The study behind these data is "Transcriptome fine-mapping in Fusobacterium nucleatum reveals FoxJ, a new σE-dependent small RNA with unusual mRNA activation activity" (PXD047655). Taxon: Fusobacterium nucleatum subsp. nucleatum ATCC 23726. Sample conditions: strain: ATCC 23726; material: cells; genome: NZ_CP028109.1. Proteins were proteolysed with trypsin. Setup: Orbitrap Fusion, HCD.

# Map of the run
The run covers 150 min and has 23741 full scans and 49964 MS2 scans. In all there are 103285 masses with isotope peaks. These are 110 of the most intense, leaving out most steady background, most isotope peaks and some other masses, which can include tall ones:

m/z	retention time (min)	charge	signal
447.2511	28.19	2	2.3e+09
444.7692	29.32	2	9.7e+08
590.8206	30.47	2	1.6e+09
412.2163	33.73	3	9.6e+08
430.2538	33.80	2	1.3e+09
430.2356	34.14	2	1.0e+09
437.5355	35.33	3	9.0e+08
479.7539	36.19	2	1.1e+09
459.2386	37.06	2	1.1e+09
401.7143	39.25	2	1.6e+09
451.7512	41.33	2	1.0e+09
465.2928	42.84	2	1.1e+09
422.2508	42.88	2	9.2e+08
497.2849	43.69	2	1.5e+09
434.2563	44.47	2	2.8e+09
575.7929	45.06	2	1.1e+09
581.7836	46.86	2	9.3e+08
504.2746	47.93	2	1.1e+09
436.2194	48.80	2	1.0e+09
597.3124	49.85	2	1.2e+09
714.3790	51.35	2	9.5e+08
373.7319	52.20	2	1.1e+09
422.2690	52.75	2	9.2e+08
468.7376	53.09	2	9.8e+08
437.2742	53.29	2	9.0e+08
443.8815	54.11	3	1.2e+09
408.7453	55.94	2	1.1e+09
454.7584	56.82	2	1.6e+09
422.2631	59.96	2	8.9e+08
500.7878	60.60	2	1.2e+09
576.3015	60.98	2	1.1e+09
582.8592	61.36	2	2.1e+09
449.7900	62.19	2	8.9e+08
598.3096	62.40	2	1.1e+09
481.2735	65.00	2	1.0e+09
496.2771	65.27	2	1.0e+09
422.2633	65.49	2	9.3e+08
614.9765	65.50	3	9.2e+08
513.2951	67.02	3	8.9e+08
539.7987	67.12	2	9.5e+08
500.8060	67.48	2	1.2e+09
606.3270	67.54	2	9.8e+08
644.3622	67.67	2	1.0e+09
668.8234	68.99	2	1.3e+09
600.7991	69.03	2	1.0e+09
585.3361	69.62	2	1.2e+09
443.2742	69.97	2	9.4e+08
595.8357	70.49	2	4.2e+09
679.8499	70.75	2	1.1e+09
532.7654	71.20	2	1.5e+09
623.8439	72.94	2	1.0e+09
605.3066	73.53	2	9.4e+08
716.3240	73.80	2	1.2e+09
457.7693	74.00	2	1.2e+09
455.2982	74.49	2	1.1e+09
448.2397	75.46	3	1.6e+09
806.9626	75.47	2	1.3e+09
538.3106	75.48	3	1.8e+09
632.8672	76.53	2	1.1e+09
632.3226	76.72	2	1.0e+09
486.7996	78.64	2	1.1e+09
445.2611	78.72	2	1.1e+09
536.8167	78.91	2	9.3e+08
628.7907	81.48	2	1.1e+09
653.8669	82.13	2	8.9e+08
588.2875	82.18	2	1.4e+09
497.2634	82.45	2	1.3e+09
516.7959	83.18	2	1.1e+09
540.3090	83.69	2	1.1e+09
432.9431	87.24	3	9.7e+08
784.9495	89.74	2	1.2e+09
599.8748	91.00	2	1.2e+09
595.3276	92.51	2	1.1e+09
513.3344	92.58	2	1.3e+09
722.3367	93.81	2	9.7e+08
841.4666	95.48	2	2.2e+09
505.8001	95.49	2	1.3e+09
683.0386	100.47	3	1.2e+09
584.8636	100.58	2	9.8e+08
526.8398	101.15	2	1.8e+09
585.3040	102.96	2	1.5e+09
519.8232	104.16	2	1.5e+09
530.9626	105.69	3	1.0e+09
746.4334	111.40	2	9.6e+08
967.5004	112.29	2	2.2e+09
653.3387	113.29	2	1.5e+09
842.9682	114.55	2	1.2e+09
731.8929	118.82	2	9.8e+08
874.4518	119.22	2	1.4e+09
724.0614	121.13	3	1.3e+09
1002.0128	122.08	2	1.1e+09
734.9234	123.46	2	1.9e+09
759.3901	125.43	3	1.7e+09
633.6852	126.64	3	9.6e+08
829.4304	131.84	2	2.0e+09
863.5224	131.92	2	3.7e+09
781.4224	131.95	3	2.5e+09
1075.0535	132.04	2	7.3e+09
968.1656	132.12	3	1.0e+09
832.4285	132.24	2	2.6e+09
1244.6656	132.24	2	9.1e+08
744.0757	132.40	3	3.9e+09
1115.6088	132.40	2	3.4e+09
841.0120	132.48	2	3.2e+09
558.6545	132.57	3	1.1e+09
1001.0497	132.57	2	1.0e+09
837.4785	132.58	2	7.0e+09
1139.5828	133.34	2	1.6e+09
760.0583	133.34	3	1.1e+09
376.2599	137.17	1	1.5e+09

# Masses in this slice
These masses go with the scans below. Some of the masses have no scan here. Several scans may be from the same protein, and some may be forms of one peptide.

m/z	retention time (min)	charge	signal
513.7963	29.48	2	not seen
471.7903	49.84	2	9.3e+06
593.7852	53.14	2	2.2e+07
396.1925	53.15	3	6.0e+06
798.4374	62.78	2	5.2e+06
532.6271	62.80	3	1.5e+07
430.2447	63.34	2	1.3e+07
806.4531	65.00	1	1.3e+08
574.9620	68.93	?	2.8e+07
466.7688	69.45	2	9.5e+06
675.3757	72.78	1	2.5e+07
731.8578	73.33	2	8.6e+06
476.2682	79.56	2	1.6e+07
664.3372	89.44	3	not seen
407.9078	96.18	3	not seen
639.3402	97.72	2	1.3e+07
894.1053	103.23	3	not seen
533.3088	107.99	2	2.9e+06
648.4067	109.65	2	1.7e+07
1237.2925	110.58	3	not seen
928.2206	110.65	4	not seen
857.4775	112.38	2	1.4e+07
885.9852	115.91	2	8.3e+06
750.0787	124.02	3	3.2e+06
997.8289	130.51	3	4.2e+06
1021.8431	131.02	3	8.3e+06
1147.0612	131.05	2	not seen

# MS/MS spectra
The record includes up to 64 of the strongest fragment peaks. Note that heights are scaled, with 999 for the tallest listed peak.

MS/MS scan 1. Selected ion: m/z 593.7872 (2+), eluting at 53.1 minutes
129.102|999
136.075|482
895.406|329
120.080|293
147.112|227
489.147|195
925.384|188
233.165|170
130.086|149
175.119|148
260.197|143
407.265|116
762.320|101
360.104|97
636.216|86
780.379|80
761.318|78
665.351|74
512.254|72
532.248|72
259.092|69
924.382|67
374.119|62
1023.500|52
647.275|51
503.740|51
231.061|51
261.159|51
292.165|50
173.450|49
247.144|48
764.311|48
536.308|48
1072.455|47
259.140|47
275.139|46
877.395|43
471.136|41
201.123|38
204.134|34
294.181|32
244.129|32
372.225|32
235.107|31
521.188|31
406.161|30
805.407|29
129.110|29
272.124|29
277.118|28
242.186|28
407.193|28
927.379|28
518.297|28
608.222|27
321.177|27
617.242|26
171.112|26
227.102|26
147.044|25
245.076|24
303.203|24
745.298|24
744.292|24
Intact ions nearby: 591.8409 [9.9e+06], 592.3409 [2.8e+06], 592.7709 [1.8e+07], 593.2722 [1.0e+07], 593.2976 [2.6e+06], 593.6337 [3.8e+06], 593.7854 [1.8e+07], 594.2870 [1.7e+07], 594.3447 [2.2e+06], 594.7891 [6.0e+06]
Best hit: YKDDEEFLK
Probability correct: 0.99
Also possible: nothing close
From: Tryptophan synthase beta chain (trpB, D5R9Y6)
Peak identities:
- y1, 147.11
- y2, 260.20
- y3, 407.27
- y4, 536.31
- y5, 665.35
- y6, 780.38
- y7, 895.41
- y8, 1023.50
- y8(2+), 512.25
- b2, 292.17
- b3, 407.19
- b7, 927.38
- y1-18, 129.10
- y1-17, 130.09
- y2-18, 242.19
- y4-18, 518.30
- y7-18, 877.40
- y8-17(2+), 503.74
- b2-17, 275.14
- DD internal, 231.06
- KD internal, 244.13
- DE internal, 245.08
- EE internal, 259.09
- EF internal, 277.12
- DDE internal, 360.10
- DEE internal, 374.12
- EEF internal, 406.16
- DDEE internal, 489.15
- DEEF internal, 521.19
- immonium F, 120.08
- immonium Y, 136.08
Likely also present: LFYNDQNDR (2+, m/z 592.77): y1 175.12, b2 261.16, y4 532.25, y5 647.28, y6 761.32, y7 924.38

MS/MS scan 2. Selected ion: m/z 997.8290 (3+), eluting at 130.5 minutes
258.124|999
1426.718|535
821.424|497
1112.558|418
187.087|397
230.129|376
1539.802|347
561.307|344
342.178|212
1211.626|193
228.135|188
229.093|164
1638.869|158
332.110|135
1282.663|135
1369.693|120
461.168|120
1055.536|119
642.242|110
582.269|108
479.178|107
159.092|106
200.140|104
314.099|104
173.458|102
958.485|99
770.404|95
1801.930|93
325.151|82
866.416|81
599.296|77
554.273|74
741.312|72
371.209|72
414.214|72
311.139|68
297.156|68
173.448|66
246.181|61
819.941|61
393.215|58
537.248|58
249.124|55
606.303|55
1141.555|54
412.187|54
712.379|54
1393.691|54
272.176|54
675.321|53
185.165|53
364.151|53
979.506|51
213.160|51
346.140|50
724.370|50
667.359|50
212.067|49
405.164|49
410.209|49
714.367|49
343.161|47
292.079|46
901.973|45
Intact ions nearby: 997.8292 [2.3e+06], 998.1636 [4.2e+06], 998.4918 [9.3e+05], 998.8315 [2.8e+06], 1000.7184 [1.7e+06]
Best hit: AWINNIDDTFYVLGSAVGPHPYPSMVK
Probability correct: 0.99
Also possible: nothing close
From: Tryptophan synthase beta chain (trpB, D5R9Y6)
Peak identities:
- y2, 246.18
- y5, 561.31
- y6, 724.37
- y7, 821.42
- y8, 958.49
- y9, 1055.54
- y10, 1112.56
- y11, 1211.63
- y12, 1282.66
- y13, 1369.69
- y14, 1426.72
- y15, 1539.80
- y15(2+), 770.40
- y16, 1638.87
- y16(2+), 819.94
- y17, 1801.93
- b2, 258.12
- b3, 371.21
- b5, 599.30
- b6, 712.38
- b5-17, 582.27
- a2, 230.13
- VL-28 internal, 185.17
- IN-28 internal, 200.14
- VL internal, 213.16
- IN internal, 228.14
- NN internal, 229.09
- TF internal, 249.12
- FY internal, 311.14
- DDT-18 internal, 314.10
- DDT internal, 332.11
- INN internal, 342.18
- NID internal, 343.16
- DTF-18 internal, 346.14
- DTF internal, 364.15
- FYV internal, 410.21
- TFY internal, 412.19
- WIN internal, 414.21
- DDTF internal, 479.18
- PYPSMV internal, 675.32
- immonium W, 159.09

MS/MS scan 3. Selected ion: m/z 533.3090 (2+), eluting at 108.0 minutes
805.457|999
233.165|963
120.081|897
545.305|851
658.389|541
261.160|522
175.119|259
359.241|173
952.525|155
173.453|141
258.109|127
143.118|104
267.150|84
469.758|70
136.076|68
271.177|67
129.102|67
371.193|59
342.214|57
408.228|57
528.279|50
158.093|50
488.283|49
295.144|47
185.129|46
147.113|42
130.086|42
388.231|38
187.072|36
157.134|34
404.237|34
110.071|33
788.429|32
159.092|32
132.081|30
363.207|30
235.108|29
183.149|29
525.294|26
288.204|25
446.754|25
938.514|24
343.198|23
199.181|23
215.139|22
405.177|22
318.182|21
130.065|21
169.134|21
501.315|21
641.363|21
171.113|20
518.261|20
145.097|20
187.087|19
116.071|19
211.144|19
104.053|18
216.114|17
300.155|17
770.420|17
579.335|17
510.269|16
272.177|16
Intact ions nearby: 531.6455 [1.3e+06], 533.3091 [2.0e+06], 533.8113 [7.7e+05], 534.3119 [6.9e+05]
Best hit: LFFIGEALR
Probability correct: 0.99
Also possible: nothing close
From: Carbamoyl phosphate synthase large chain (carB, Q8RG86)
Peak identities:
- y1, 175.12
- y2, 288.20
- y3, 359.24
- y4, 488.28
- y5, 545.31
- y6, 658.39
- y7, 805.46
- y8, 952.53
- b2, 261.16
- b3, 408.23
- y1-17, 158.09
- y2-17, 271.18
- y3-17, 342.21
- y5-17, 528.28
- y6-17, 641.36
- y7-17, 788.43
- a2, 233.17
- IG-28 internal, 143.12
- AL-28 internal, 157.13
- IG internal, 171.11
- AL internal, 185.13
- GE internal, 187.07
- GEA internal, 258.11
- FF-28 internal, 267.15
- FF internal, 295.14
- IGE internal, 300.16
- FIG internal, 318.18
- IGEA internal, 371.19
- immonium F, 120.08

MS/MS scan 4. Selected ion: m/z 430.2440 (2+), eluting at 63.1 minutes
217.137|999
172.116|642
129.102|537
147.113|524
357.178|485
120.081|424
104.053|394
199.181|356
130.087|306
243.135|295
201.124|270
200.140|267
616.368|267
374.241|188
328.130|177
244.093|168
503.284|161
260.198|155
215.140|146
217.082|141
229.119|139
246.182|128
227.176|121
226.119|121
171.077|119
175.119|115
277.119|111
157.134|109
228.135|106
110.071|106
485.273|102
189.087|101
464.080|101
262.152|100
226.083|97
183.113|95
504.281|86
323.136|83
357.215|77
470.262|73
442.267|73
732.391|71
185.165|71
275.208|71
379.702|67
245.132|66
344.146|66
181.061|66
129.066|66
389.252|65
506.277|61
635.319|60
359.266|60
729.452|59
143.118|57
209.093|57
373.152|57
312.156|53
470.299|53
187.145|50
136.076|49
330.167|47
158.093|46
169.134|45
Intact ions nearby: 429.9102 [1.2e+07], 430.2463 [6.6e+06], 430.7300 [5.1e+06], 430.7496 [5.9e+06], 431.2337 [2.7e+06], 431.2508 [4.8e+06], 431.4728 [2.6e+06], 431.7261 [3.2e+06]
Best hit: EIIEDIK
Probability correct: 0.35
Also possible: ILEEEVK (prob. 0.10)
More than one sequence is compatible with the scan.
Peak identities under the best match:
- y1, 147.11
- y2, 260.20
- b2, 243.14
- y1-18, 129.10
- y1-17, 130.09
- y3-18, 357.22
- a2, 215.14

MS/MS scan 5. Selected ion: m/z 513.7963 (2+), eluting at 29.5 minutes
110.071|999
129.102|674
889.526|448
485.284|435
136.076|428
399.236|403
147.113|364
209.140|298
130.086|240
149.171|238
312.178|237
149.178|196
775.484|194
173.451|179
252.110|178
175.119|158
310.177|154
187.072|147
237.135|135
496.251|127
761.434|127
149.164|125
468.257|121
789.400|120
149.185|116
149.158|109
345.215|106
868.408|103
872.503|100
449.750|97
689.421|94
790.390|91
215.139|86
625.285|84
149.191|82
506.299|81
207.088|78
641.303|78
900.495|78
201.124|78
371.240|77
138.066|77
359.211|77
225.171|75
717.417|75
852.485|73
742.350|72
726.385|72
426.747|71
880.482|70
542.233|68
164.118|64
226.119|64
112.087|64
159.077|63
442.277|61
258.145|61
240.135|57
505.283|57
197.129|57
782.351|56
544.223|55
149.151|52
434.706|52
Best hit: HNIRPVYK
Probability correct: 0.99
Also possible: nothing close
From: Carbamoyl phosphate synthase large chain (carB, Q8RG86)
Peak identities:
- y1, 147.11
- y2, 310.18
- y4, 506.30
- y6, 775.48
- y7, 889.53
- b2, 252.11
- b6, 717.42
- b6(2+), 359.21
- b7, 880.48
- y1-18, 129.10
- y1-17, 130.09
- y7-17, 872.50
- a6, 689.42
- a7, 852.49
- p-17(2+), 505.28
- immonium H, 110.07
- immonium R-17, 112.09
- immonium Y, 136.08

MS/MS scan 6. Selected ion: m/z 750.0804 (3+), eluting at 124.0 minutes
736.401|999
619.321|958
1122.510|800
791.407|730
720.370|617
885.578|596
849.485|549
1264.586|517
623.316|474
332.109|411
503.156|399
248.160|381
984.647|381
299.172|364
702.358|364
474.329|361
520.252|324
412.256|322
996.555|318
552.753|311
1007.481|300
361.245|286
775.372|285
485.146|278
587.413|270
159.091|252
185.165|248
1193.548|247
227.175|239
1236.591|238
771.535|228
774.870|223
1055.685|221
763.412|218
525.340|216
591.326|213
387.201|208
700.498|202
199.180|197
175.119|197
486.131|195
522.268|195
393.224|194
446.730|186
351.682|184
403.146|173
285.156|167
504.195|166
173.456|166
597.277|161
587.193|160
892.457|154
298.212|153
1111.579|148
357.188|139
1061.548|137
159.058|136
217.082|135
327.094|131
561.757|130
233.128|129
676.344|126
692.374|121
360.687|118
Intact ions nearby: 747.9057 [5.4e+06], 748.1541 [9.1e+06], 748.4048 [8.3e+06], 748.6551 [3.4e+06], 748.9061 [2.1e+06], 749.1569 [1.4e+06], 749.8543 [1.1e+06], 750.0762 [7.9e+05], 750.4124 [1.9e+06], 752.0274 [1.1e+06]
Best hit: RAEYVTATDDAAVNALLLLTK
Probability correct: 0.99
Also possible: nothing close
From: Tryptophan synthase beta chain (trpB, D5R9Y6)
Peak identities:
- y2, 248.16
- y3, 361.25
- y4, 474.33
- y5, 587.41
- y6, 700.50
- y7, 771.54
- y8, 885.58
- y9, 984.65
- y10, 1055.69
- b3, 357.19
- b4, 520.25
- b5, 619.32
- b6, 720.37
- b6(2+), 360.69
- b7, 791.41
- b8, 892.46
- b8(2+), 446.73
- b9, 1007.48
- b10, 1122.51
- b10(2+), 561.76
- b11, 1193.55
- b11(2+), 597.28
- b12, 1264.59
- b15(2+), 774.87
- b6-18, 702.36
- b6-18(2+), 351.68
- b7-18(2+), 387.20
- b10-18(2+), 552.75
- a5, 591.33
- a6, 692.37
- a7, 763.41
- a12, 1236.59
- LL-28 internal, 199.18
- TD internal, 217.08
- LL internal, 227.18
- AVN internal, 285.16
- ALL internal, 298.21
- NAL internal, 299.17
- TDD internal, 332.11
- ATDD internal, 403.15
- NALL internal, 412.26
- b15(2+) 13C, 775.37

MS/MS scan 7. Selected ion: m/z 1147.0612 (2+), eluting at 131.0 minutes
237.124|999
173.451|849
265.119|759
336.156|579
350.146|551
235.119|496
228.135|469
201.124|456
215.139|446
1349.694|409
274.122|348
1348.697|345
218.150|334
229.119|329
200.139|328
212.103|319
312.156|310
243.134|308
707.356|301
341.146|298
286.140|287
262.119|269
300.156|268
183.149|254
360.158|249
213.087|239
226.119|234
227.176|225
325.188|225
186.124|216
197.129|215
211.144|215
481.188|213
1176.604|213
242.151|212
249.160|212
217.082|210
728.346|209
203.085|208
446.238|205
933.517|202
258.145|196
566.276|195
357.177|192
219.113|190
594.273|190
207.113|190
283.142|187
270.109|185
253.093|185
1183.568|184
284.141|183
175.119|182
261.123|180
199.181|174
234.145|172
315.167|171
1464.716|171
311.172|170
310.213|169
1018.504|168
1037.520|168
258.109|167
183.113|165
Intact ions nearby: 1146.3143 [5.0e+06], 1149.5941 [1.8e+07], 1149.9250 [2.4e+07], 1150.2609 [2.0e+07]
Best hit: no reliable match

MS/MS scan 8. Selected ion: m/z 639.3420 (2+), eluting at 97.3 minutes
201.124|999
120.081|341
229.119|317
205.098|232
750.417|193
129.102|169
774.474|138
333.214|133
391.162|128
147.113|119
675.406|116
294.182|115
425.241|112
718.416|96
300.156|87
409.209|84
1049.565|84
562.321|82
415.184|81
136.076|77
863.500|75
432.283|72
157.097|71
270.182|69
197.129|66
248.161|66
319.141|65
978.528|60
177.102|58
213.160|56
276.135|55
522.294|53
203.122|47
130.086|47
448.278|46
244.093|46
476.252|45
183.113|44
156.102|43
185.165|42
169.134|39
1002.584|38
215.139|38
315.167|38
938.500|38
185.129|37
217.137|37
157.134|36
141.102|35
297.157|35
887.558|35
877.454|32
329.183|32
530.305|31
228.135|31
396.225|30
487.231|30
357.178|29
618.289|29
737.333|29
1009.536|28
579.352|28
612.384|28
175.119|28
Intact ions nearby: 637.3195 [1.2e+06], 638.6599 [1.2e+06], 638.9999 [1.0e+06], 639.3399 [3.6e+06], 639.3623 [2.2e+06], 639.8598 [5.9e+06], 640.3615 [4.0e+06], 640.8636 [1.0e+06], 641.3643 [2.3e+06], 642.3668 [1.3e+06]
Best hit: DIADIGNFVSVK
Probability correct: 0.99
Also possible: nothing close
From: Carbamoyl phosphate synthase large chain (carB, Q8RG86)
Peak identities:
- y1, 147.11
- y3, 333.21
- y4, 432.28
- y5, 579.35
- y7, 750.42
- y8, 863.50
- y9, 978.53
- y10, 1049.57
- b2, 229.12
- b3, 300.16
- b4, 415.18
- y1-18, 129.10
- y1-17, 130.09
- y5-17, 562.32
- a2, 201.12
- IA-28 internal, 157.13
- IA internal, 185.13
- GNF internal, 319.14
- ADIG internal, 357.18
- immonium F, 120.08
Likely also present: FGADIVINSLTK (2+, m/z 639.36): b2 205.10, y2 248.16, b3 276.14, b4 391.16, y4 448.28, y6 675.41, y7 774.47, y8 887.56, y9 1002.58

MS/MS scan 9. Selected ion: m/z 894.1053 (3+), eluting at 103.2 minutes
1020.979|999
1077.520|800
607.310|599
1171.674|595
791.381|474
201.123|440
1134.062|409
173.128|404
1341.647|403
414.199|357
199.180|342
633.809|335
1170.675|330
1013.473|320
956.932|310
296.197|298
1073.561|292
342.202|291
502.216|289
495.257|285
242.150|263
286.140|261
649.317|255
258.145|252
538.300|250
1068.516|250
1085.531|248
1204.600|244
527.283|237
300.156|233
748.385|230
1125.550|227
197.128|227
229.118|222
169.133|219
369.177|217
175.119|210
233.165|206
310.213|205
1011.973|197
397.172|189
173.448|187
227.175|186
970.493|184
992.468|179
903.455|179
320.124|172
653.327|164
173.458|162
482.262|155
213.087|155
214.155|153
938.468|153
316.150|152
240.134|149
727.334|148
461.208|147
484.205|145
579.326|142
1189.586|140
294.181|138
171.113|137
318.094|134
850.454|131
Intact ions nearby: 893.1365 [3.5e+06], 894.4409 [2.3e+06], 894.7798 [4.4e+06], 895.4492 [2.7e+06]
Best hit: N[+0.9840]GIQILGSSLDSIDTAEDRDRFEK
Probability correct: 0.85
Also possible: nothing close
From: Carbamoyl phosphate synthase large chain (carB, Q8RG86)
Peak identities:
- y4, 579.33
- y6, 850.45
- y10(2+), 633.81
- y13(2+), 791.38
- y17(2+), 992.47
- y18(2+), 1020.98
- y19(2+), 1077.52
- y20(2+), 1134.06
- b3, 286.14
- b4, 414.20
- b5, 527.28
- y18-18(2+), 1011.97
- y19-18(2+), 1068.52
- y20-17(2+), 1125.55
- y21-17(2+), 1189.59
- b4-17, 397.17
- a3, 258.15
- SLD internal, 316.15

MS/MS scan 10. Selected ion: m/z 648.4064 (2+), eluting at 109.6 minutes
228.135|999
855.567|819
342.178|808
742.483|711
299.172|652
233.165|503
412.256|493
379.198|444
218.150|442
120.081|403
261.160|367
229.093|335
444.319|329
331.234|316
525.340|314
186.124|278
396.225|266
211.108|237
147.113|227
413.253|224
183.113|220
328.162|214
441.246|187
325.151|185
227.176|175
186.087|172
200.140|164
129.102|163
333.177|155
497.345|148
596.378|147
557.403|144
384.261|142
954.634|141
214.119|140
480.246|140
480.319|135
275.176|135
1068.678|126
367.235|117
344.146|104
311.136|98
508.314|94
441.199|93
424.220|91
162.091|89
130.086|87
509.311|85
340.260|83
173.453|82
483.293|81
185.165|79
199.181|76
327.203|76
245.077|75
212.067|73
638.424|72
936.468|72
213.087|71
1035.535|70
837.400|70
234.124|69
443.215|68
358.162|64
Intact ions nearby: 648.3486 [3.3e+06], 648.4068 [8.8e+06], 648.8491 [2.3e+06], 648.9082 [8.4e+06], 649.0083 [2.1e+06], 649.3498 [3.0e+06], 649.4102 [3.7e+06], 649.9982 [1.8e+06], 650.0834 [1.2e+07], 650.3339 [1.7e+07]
Best hit: LNNVIGQILLAK
Probability correct: 0.99
Also possible: nothing close
From: Tryptophan synthase beta chain (trpB, D5R9Y6)
Peak identities:
- y1, 147.11
- y2, 218.15
- y3, 331.23
- y4, 444.32
- y5, 557.40
- y7, 742.48
- y8, 855.57
- y9, 954.63
- y10, 1068.68
- b2, 228.14
- b3, 342.18
- b4, 441.25
- y1-18, 129.10
- y1-17, 130.09
- b2-17, 211.11
- b3-17, 325.15
- b4-17, 424.22
- a2, 200.14
- a4, 413.25
- GQ internal, 186.09
- NV-28 internal, 186.12
- IL-28 internal, 199.18
- NV internal, 214.12
- IL internal, 227.18
- NN internal, 229.09
- IGQ internal, 299.17
- NVI internal, 327.20
- NNV internal, 328.16
- ILL internal, 340.26
- IGQI internal, 412.26

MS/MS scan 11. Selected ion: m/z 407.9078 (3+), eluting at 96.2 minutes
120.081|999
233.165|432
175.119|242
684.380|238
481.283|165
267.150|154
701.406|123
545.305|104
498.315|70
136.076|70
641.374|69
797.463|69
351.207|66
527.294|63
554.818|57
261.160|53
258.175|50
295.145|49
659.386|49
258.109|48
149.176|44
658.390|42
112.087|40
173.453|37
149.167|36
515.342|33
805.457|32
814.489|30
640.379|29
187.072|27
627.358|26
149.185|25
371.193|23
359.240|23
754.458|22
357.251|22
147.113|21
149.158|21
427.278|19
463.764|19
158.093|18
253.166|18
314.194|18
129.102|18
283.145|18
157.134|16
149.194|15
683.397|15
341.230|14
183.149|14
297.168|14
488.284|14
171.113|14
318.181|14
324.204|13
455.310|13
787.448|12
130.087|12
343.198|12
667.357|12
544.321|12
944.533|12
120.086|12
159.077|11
Relative to scan 3, this peptide measures about 156.10 Da heavier. The peaks in common include that scan's b2 and y1. Shifted by that mass: that scan's y3 to 515.34 (y4 here), y5 to 701.41 (y6 here), y6 to 814.49 (y7 here).
Best hit: LFFIGEALRR
Probability correct: 0.99
Also possible: nothing close
From: Carbamoyl phosphate synthase large chain (carB, Q8RG86)
Peak identities:
- y1, 175.12
- y4, 515.34
- y4(2+), 258.18
- y6, 701.41
- y6(2+), 351.21
- y7, 814.49
- y8(2+), 481.28
- y9(2+), 554.82
- b2, 261.16
- y1-17, 158.09
- y2-17, 314.19
- y3-17, 427.28
- y4-17, 498.32
- y5-17, 627.36
- y6-18, 683.40
- y6-17, 684.38
- y7-17, 797.46
- y8-17, 944.53
- a2, 233.17
- GE-28 internal, 159.08
- IG internal, 171.11
- GE internal, 187.07
- GEA internal, 258.11
- FF-28 internal, 267.15
- FF internal, 295.15
- FIG internal, 318.18
- ALR internal, 341.23
- IGEA internal, 371.19
- immonium R-17, 112.09
- immonium F, 120.08

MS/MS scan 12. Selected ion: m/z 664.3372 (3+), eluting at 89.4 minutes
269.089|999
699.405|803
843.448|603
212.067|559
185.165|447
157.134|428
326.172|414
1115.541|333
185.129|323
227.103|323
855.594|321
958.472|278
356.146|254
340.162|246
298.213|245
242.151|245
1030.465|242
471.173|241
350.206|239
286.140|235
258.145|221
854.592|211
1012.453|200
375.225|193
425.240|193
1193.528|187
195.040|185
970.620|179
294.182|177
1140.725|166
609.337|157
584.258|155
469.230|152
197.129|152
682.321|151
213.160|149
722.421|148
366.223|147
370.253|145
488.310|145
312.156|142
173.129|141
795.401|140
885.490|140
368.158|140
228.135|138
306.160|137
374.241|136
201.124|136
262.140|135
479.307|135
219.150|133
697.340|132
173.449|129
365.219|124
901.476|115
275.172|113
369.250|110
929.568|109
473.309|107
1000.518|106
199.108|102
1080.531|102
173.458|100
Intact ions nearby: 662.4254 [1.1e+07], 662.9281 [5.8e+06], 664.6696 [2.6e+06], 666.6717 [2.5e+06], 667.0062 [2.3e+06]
Best hit: KGYFGEFGGSYVPEVVQK
Probability correct: 0.90
Also possible: nothing close
From: Tryptophan synthase beta chain (trpB, D5R9Y6)
Peak identities:
- y2, 275.17
- y3, 374.24
- y4, 473.31
- y6, 699.41
- y6(2+), 350.21
- b6, 682.32
- b10, 1030.47
- b11, 1193.53
- y2-17, 258.15
- b10-18, 1012.45

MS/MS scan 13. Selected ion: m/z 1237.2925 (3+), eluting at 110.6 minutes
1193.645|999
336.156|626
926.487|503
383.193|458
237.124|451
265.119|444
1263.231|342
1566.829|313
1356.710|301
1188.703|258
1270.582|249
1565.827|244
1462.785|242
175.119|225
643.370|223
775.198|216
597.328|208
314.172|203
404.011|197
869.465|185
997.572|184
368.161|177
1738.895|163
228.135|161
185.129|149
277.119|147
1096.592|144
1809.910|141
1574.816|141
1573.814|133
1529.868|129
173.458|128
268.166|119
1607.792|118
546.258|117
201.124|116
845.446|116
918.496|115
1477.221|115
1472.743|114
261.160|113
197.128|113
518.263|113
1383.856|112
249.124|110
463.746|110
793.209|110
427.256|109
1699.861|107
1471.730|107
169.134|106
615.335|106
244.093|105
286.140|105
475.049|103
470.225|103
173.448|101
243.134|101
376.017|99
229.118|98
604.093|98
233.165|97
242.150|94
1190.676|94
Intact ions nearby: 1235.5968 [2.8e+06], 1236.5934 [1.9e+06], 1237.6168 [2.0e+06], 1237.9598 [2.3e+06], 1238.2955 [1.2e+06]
Best hit: TYALFNEDGSVKPVYSISPGLDYPGIGPEHAFLR
Probability correct: 0.90
Also possible: nothing close
From: Tryptophan synthase beta chain (trpB, D5R9Y6)
Peak identities:
- y1, 175.12
- y5, 643.37
- y7, 869.47
- y8, 926.49
- y8(2+), 463.75
- y10, 1096.59
- y11, 1193.65
- y11(2+), 597.33
- y12, 1356.71
- y13, 1471.73
- y16, 1738.90
- b2, 265.12
- b3, 336.16
- a2, 237.12
- PV-28 internal, 169.13
- AL internal, 185.13
- PV internal, 197.13
- SI internal, 201.12
- GIG internal, 228.14
- LD internal, 229.12
- LF-28 internal, 233.17
- NE internal, 244.09
- LF internal, 261.16
- PGL internal, 268.17
- GLD internal, 286.14
- PGLD internal, 383.19
- PGLDY internal, 546.26
- y13 13C, 1472.74

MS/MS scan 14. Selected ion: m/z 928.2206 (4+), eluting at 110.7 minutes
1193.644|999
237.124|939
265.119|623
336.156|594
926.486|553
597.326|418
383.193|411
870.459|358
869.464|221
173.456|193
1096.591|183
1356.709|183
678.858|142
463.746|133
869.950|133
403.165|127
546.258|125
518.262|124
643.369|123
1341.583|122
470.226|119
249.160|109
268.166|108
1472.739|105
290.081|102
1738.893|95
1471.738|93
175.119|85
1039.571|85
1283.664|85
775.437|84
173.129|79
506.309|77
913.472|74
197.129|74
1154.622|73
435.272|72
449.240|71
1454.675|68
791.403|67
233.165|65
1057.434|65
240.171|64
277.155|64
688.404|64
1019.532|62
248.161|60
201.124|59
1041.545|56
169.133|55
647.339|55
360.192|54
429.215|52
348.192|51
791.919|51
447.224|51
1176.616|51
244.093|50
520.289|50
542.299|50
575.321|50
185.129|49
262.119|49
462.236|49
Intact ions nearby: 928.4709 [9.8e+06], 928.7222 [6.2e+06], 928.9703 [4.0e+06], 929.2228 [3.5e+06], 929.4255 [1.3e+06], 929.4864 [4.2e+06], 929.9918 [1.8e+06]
The same neutral mass as scan 13, in a different charge state and at about the same time. Recurring here: that scan's y8, y8(2+), y10, y11, y11(2+), y12, y13 and y16.
Best hit: TYALFNEDGSVKPVYSISPGLDYPGIGPEHAFLR
Probability correct: 0.90
Also possible: nothing close
From: Tryptophan synthase beta chain (trpB, D5R9Y6)
Peak identities:
- y1, 175.12
- y3, 435.27
- y4, 506.31
- y5, 643.37
- y7, 869.46
- y8, 926.49
- y8(2+), 463.75
- y9, 1039.57
- y9(2+), 520.29
- y10, 1096.59
- y11, 1193.64
- y11(2+), 597.33
- y12, 1356.71
- y12(2+), 678.86
- y13, 1471.74
- y16, 1738.89
- y16(2+), 869.95
- y17(2+), 913.47
- b2, 265.12
- b3, 336.16
- b4, 449.24
- y11-17, 1176.62
- a2, 237.12
- PV-28 internal, 169.13
- SI-28 internal, 173.13
- AL internal, 185.13
- PV internal, 197.13
- SI internal, 201.12
- NE internal, 244.09
- FN internal, 262.12
- PGL internal, 268.17
- YAL internal, 348.19
- PVY internal, 360.19
- PGLD internal, 383.19
- PVYS internal, 447.22
- PGLDY internal, 546.26
- PVYSIS internal, 647.34
- y13 13C, 1472.74

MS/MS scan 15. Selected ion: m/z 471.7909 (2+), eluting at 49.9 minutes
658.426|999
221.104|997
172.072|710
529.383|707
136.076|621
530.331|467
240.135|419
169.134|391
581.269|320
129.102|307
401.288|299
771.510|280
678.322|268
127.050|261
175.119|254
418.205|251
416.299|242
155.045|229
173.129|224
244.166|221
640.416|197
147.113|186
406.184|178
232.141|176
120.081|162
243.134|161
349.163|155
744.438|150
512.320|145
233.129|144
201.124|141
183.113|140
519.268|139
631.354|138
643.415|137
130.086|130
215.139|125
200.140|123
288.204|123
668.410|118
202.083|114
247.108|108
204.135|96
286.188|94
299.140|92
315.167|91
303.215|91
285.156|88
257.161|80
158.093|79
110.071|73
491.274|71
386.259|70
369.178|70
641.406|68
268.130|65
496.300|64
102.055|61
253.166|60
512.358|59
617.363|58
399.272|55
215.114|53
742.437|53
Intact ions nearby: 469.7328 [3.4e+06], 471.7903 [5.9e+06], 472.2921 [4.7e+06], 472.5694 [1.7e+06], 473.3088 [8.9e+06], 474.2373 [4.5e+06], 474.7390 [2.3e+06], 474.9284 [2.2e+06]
Best hit: GNIELLRK
Probability correct: 0.99
Also possible: nothing close
From: Carbamoyl phosphate synthase large chain (carB, Q8RG86)
Peak identities:
- y1, 147.11
- y2, 303.22
- y3, 416.30
- y4, 529.38
- y5, 658.43
- y6, 771.51
- y6(2+), 386.26
- b2, 172.07
- b3, 285.16
- y1-18, 129.10
- y1-17, 130.09
- y2-17, 286.19
- y3-17, 399.27
- y4-17, 512.36
- y5-18, 640.42
- b2-17, 155.05
- b3-17, 268.13
- a3, 257.16
- ELLR internal, 512.32
- immonium E, 102.06

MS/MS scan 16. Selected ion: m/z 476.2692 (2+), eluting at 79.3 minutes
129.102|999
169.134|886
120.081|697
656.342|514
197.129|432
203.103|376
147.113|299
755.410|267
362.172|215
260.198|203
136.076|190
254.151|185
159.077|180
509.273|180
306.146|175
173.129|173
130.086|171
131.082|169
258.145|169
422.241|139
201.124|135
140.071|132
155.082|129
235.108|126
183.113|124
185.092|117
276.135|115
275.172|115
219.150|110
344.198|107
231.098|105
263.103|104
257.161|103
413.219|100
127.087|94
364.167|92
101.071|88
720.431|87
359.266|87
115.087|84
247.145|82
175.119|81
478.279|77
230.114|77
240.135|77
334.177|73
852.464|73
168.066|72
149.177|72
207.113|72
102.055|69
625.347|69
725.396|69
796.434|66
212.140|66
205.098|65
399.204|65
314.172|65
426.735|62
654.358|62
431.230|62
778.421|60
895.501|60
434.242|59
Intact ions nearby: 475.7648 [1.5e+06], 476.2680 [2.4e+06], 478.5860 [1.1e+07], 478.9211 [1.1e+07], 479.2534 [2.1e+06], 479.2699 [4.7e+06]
Best hit: VPVFSFQK
Probability correct: 0.99
Also possible: nothing close
From: Carbamoyl phosphate synthase large chain (carB, Q8RG86)
Peak identities:
- y1, 147.11
- y2, 275.17
- y3, 422.24
- y4, 509.27
- y5, 656.34
- y6, 755.41
- y7, 852.46
- y7(2+), 426.74
- b2, 197.13
- y1-18, 129.10
- y1-17, 130.09
- y2-18, 257.16
- y2-17, 258.15
- a2, 169.13
- VFS internal, 334.18
- PVF internal, 344.20
- PVFS internal, 431.23
- immonium Q, 101.07
- immonium F, 120.08

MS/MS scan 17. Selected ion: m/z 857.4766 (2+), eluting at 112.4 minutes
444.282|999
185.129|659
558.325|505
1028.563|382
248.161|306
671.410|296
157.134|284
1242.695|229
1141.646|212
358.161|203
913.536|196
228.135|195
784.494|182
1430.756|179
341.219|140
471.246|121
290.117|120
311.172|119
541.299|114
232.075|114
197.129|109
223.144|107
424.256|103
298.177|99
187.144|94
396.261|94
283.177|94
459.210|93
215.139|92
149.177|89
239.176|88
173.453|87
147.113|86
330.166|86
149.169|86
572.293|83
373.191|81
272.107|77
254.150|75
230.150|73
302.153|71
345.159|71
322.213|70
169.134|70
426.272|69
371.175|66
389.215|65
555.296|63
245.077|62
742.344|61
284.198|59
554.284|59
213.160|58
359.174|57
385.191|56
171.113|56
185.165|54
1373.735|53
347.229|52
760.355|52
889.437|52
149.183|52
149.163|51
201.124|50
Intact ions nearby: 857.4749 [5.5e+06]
Best hit: IAVGMTLDEIINPVTK
Probability correct: 0.99
Also possible: nothing close
From: Carbamoyl phosphate synthase large chain (carB, Q8RG86)
Peak identities:
- y1, 147.11
- y2, 248.16
- y3, 347.23
- y4, 444.28
- y5, 558.33
- y6, 671.41
- y7, 784.49
- y8, 913.54
- y9, 1028.56
- y10, 1141.65
- y11, 1242.70
- y12, 1373.74
- y13, 1430.76
- b2, 185.13
- b3, 284.20
- b4, 341.22
- y2-18, 230.15
- y4-18, 426.27
- y5-17, 541.30
- b6-18, 555.30
- a2, 157.13
- PV-28 internal, 169.13
- AV internal, 171.11
- TL-28 internal, 187.14
- PV internal, 197.13
- VT internal, 201.12
- TL internal, 215.14
- IN internal, 228.14
- DE internal, 245.08
- GMT-18 internal, 272.11
- GMT internal, 290.12
- PVT internal, 298.18
- NPV internal, 311.17
- TLD internal, 330.17
- LDE internal, 358.16
- AVGM internal, 359.17
- INPV internal, 424.26
- TLDE internal, 459.21
- LDEI internal, 471.25

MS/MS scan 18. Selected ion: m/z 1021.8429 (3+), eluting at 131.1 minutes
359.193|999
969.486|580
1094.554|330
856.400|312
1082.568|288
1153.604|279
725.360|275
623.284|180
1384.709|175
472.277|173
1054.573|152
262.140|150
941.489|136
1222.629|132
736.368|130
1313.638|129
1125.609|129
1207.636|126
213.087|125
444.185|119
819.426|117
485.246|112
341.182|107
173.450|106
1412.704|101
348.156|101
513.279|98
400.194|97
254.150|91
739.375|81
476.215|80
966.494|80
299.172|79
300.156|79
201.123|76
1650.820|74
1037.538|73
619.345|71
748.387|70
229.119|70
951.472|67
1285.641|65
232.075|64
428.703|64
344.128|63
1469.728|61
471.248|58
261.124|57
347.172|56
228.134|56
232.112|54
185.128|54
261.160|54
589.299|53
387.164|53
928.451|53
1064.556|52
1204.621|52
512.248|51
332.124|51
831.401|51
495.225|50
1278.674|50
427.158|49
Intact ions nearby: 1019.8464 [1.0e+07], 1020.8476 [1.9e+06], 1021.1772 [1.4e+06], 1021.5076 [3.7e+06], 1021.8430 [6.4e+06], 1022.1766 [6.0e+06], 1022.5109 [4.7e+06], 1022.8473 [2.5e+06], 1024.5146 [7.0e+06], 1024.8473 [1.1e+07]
Best hit: ENRLPDMIIAC[+57.0215]VGGGSNAIGAFAEFIPDK via the M+1 peak
Probability correct: 0.99
Also possible: nothing close
From: Tryptophan synthase beta chain (trpB, D5R9Y6)
Peak identities:
- y2, 262.14
- y3, 359.19
- y4, 472.28
- y5, 619.35
- y6, 748.39
- y7, 819.43
- y8, 966.49
- y9, 1037.54
- y10, 1094.55
- y11, 1207.64
- y12, 1278.67
- y17, 1650.82
- b3, 400.19
- b4, 513.28
- b6, 725.36
- b7, 856.40
- b7(2+), 428.70
- b8, 969.49
- b8(2+), 485.25
- b9, 1082.57
- b10, 1153.60
- b11, 1313.64
- b12, 1412.70
- b13, 1469.73
- b18(2+), 928.45
- y3-18, 341.18
- b8-18, 951.47
- b9-18, 1064.56
- a8, 941.49
- a9, 1054.57
- a10, 1125.61
- a11, 1285.64
- a12, 1384.71
- IA internal, 185.13
- PD internal, 213.09
- AC[+57.0215] internal, 232.08
- FI internal, 261.16
- NAI internal, 299.17
- PDM internal, 344.13
- GAFA internal, 347.17
- FAE internal, 348.16
- FAEF internal, 495.23

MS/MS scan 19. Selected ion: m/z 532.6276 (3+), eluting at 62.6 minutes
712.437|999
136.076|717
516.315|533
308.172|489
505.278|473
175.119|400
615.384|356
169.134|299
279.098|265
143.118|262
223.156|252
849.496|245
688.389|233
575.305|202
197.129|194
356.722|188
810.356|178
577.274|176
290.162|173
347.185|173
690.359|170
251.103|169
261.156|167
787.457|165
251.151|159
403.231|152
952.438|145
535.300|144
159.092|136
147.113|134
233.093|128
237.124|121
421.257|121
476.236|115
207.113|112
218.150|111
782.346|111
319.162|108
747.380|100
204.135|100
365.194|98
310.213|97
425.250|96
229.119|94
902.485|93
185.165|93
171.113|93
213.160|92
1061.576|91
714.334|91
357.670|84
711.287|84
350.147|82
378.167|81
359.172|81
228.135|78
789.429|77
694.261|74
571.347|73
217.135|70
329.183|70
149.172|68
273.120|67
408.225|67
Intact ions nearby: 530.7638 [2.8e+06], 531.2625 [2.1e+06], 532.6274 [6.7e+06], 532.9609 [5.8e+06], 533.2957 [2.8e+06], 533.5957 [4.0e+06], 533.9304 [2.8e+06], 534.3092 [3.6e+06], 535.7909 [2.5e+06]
Best hit: AVHINPDHPVLIDR
Probability correct: 0.99
Also possible: nothing close
From: Carbamoyl phosphate synthase large chain (carB, Q8RG86)
Peak identities:
- y1, 175.12
- y3, 403.23
- y4, 516.32
- y5, 615.38
- y6, 712.44
- y6(2+), 356.72
- y7, 849.50
- y7(2+), 425.25
- y9, 1061.58
- b2, 171.11
- b3, 308.17
- b4, 421.26
- b5, 535.30
- b7, 747.38
- y2-17, 273.12
- b3-18, 290.16
- a2, 143.12
- PV-28 internal, 169.13
- VL-28 internal, 185.17
- PV internal, 197.13
- VL internal, 213.16
- HI-28 internal, 223.16
- IN internal, 228.14
- ID internal, 229.12
- HI internal, 251.15
- PVL internal, 310.21
- PDH internal, 350.15
- HIN internal, 365.19

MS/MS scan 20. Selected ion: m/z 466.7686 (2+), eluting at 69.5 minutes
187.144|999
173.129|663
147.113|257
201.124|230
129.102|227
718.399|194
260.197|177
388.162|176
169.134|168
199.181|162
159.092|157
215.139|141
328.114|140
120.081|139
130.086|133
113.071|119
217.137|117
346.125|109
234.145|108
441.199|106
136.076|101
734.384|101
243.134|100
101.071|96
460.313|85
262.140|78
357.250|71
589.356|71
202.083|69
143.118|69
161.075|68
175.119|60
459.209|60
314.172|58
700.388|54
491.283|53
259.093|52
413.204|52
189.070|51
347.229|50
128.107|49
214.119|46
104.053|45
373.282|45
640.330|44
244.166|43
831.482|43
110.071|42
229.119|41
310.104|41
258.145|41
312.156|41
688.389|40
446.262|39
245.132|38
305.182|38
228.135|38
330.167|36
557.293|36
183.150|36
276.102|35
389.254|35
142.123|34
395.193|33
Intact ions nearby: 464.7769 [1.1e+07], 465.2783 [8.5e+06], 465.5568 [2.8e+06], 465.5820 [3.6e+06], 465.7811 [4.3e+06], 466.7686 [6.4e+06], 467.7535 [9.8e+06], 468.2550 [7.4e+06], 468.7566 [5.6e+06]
Best hit: TLEESLLK
Probability correct: 0.99
Also possible: nothing close
From: Carbamoyl phosphate synthase large chain (carB, Q8RG86)
Peak identities:
- y1, 147.11
- y2, 260.20
- y3, 373.28
- y4, 460.31
- y5, 589.36
- y6, 718.40
- y7, 831.48
- b2, 215.14
- y1-18, 129.10
- y1-17, 130.09
- y6-18, 700.39
- a2, 187.14
- ESL-18 internal, 312.16
- EES-18 internal, 328.11
- ESL internal, 330.17
- EES internal, 346.13
- LEES internal, 459.21

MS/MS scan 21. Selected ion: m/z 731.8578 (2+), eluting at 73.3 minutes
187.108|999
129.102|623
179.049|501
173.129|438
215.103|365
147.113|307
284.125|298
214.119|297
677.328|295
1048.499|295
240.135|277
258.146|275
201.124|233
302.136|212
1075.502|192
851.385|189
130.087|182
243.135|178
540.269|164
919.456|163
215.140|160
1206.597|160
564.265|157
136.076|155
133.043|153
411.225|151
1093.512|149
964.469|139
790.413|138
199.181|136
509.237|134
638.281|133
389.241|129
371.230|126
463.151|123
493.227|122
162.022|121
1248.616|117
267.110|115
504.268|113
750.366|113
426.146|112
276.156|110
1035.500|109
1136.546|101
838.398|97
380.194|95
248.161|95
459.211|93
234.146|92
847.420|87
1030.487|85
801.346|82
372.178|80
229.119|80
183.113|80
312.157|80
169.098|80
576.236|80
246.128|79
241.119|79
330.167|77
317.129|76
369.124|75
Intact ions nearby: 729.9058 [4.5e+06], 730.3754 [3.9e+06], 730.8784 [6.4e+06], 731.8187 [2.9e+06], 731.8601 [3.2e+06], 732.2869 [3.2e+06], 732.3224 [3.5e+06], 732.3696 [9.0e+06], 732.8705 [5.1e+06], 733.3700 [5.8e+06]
Best hit: DVSIEEIHEYTK
Probability correct: 0.99
Also possible: nothing close
From: Carbamoyl phosphate synthase large chain (carB, Q8RG86)
Peak identities:
- y1, 147.11
- y2, 248.16
- y3, 411.23
- y4, 540.27
- y5, 677.33
- y6, 790.41
- y7, 919.46
- y8, 1048.50
- y10, 1248.62
- b2, 215.10
- b3, 302.14
- y1-18, 129.10
- y1-17, 130.09
- y8-18, 1030.49
- b3-18, 284.13
- a2, 187.11
- SIE-18 internal, 312.16
- SIE internal, 330.17
- IEE internal, 372.18
- EIH internal, 380.19
- SIEE internal, 459.21
- EEIH internal, 509.24
- immonium Y, 136.08
Likely also present: KEIELSMEDIEK (2+, m/z 732.37): b2 258.15, y2 276.16, b3 371.23, y3 389.24, y4 504.27, y7 851.39, y8 964.47, b9 1075.50, y9 1093.51, y10 1206.60

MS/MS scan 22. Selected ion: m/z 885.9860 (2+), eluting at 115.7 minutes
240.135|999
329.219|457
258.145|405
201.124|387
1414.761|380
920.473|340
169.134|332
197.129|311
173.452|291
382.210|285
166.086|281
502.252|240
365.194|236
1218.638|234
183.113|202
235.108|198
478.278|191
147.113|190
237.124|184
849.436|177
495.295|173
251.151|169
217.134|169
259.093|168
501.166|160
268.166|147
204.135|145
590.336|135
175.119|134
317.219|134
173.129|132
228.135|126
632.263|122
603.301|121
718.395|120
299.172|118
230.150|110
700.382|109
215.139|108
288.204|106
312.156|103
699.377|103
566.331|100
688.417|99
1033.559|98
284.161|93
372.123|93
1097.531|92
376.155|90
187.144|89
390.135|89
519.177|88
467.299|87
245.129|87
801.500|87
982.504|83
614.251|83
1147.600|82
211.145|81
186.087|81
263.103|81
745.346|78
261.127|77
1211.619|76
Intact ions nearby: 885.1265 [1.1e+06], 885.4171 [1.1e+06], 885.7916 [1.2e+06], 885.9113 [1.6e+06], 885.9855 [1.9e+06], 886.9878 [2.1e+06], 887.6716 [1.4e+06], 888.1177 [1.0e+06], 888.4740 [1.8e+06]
Best hit: VTGVPVANIAMQC[+57.0215]ILGK
Probability correct: 0.99
Also possible: nothing close
From: Carbamoyl phosphate synthase large chain (carB, Q8RG86)
Peak identities:
- y1, 147.11
- y2, 204.14
- y3, 317.22
- y5, 590.34
- y6, 718.40
- y7, 849.44
- y8, 920.47
- y9, 1033.56
- y10, 1147.60
- y11, 1218.64
- y13, 1414.76
- b2, 201.12
- b3, 258.15
- b2-18, 183.11
- b3-18, 240.14
- a2, 173.13
- a3, 230.15
- PVA internal, 268.17
- ANI internal, 299.17
- PVAN internal, 382.21
- PVANI internal, 495.30
- PVANIA internal, 566.33
Likely also present: IHNIPLIM[+15.9949]IDIPFSNTVDTPEEK (3+, m/z 884.79): b2 251.15, b3 365.19, b4 478.28, y4 502.25, y5 603.30, b6 688.42, b7 801.50

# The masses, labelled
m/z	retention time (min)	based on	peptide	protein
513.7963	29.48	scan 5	HNIRPVYK	carB
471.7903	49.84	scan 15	GNIELLRK	carB
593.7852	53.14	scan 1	YKDDEEFLK	trpB
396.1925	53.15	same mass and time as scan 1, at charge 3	YKDDEEFLK	trpB
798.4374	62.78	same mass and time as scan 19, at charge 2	AVHINPDHPVLIDR	carB
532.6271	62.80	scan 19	AVHINPDHPVLIDR	carB
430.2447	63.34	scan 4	EIIEDIK (only a guess)	-
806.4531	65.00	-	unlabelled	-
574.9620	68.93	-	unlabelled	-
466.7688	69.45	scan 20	TLEESLLK	carB
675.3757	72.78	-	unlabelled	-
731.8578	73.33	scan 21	DVSIEEIHEYTK	carB
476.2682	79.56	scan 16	VPVFSFQK	carB
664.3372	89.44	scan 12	KGYFGEFGGSYVPEVVQK	trpB
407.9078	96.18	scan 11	LFFIGEALRR	carB
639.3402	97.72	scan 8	DIADIGNFVSVK	carB
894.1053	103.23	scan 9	N[+0.9840]GIQILGSSLDSIDTAEDRDRFEK	carB
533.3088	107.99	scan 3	LFFIGEALR	carB
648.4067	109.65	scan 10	LNNVIGQILLAK	trpB
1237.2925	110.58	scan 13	TYALFNEDGSVKPVYSISPGLDYPGIGPEHAFLR	trpB
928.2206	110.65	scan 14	TYALFNEDGSVKPVYSISPGLDYPGIGPEHAFLR	trpB
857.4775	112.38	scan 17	IAVGMTLDEIINPVTK	carB
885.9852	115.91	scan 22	VTGVPVANIAMQC[+57.0215]ILGK	carB
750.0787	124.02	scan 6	RAEYVTATDDAAVNALLLLTK	trpB
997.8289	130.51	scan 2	AWINNIDDTFYVLGSAVGPHPYPSMVK	trpB
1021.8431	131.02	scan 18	ENRLPDMIIAC[+57.0215]VGGGSNAIGAFAEFIPDK via the M+1 peak	trpB
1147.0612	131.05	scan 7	unlabelled	-

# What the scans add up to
- Scans 1, 2, 6, 10, 12, 13, 14 and 18: 7 peptides of Tryptophan synthase beta chain (trpB, D5R9Y6). These scans cover residues 30-47, 59-67, 113-124, 201-227, 245-273, 309-342 and 346-366 of its 419 residues.
- Scans 3, 5, 8, 9, 11, 15, 16, 17, 19, 20, 21 and 22: 12 peptides of Carbamoyl phosphate synthase large chain (carB, Q8RG86). These scans cover residues 325-340, 388-395, 432-453, 477-484, 513-520, 649-672, 733-746, 847-863 and 873-892 of its 1058 residues.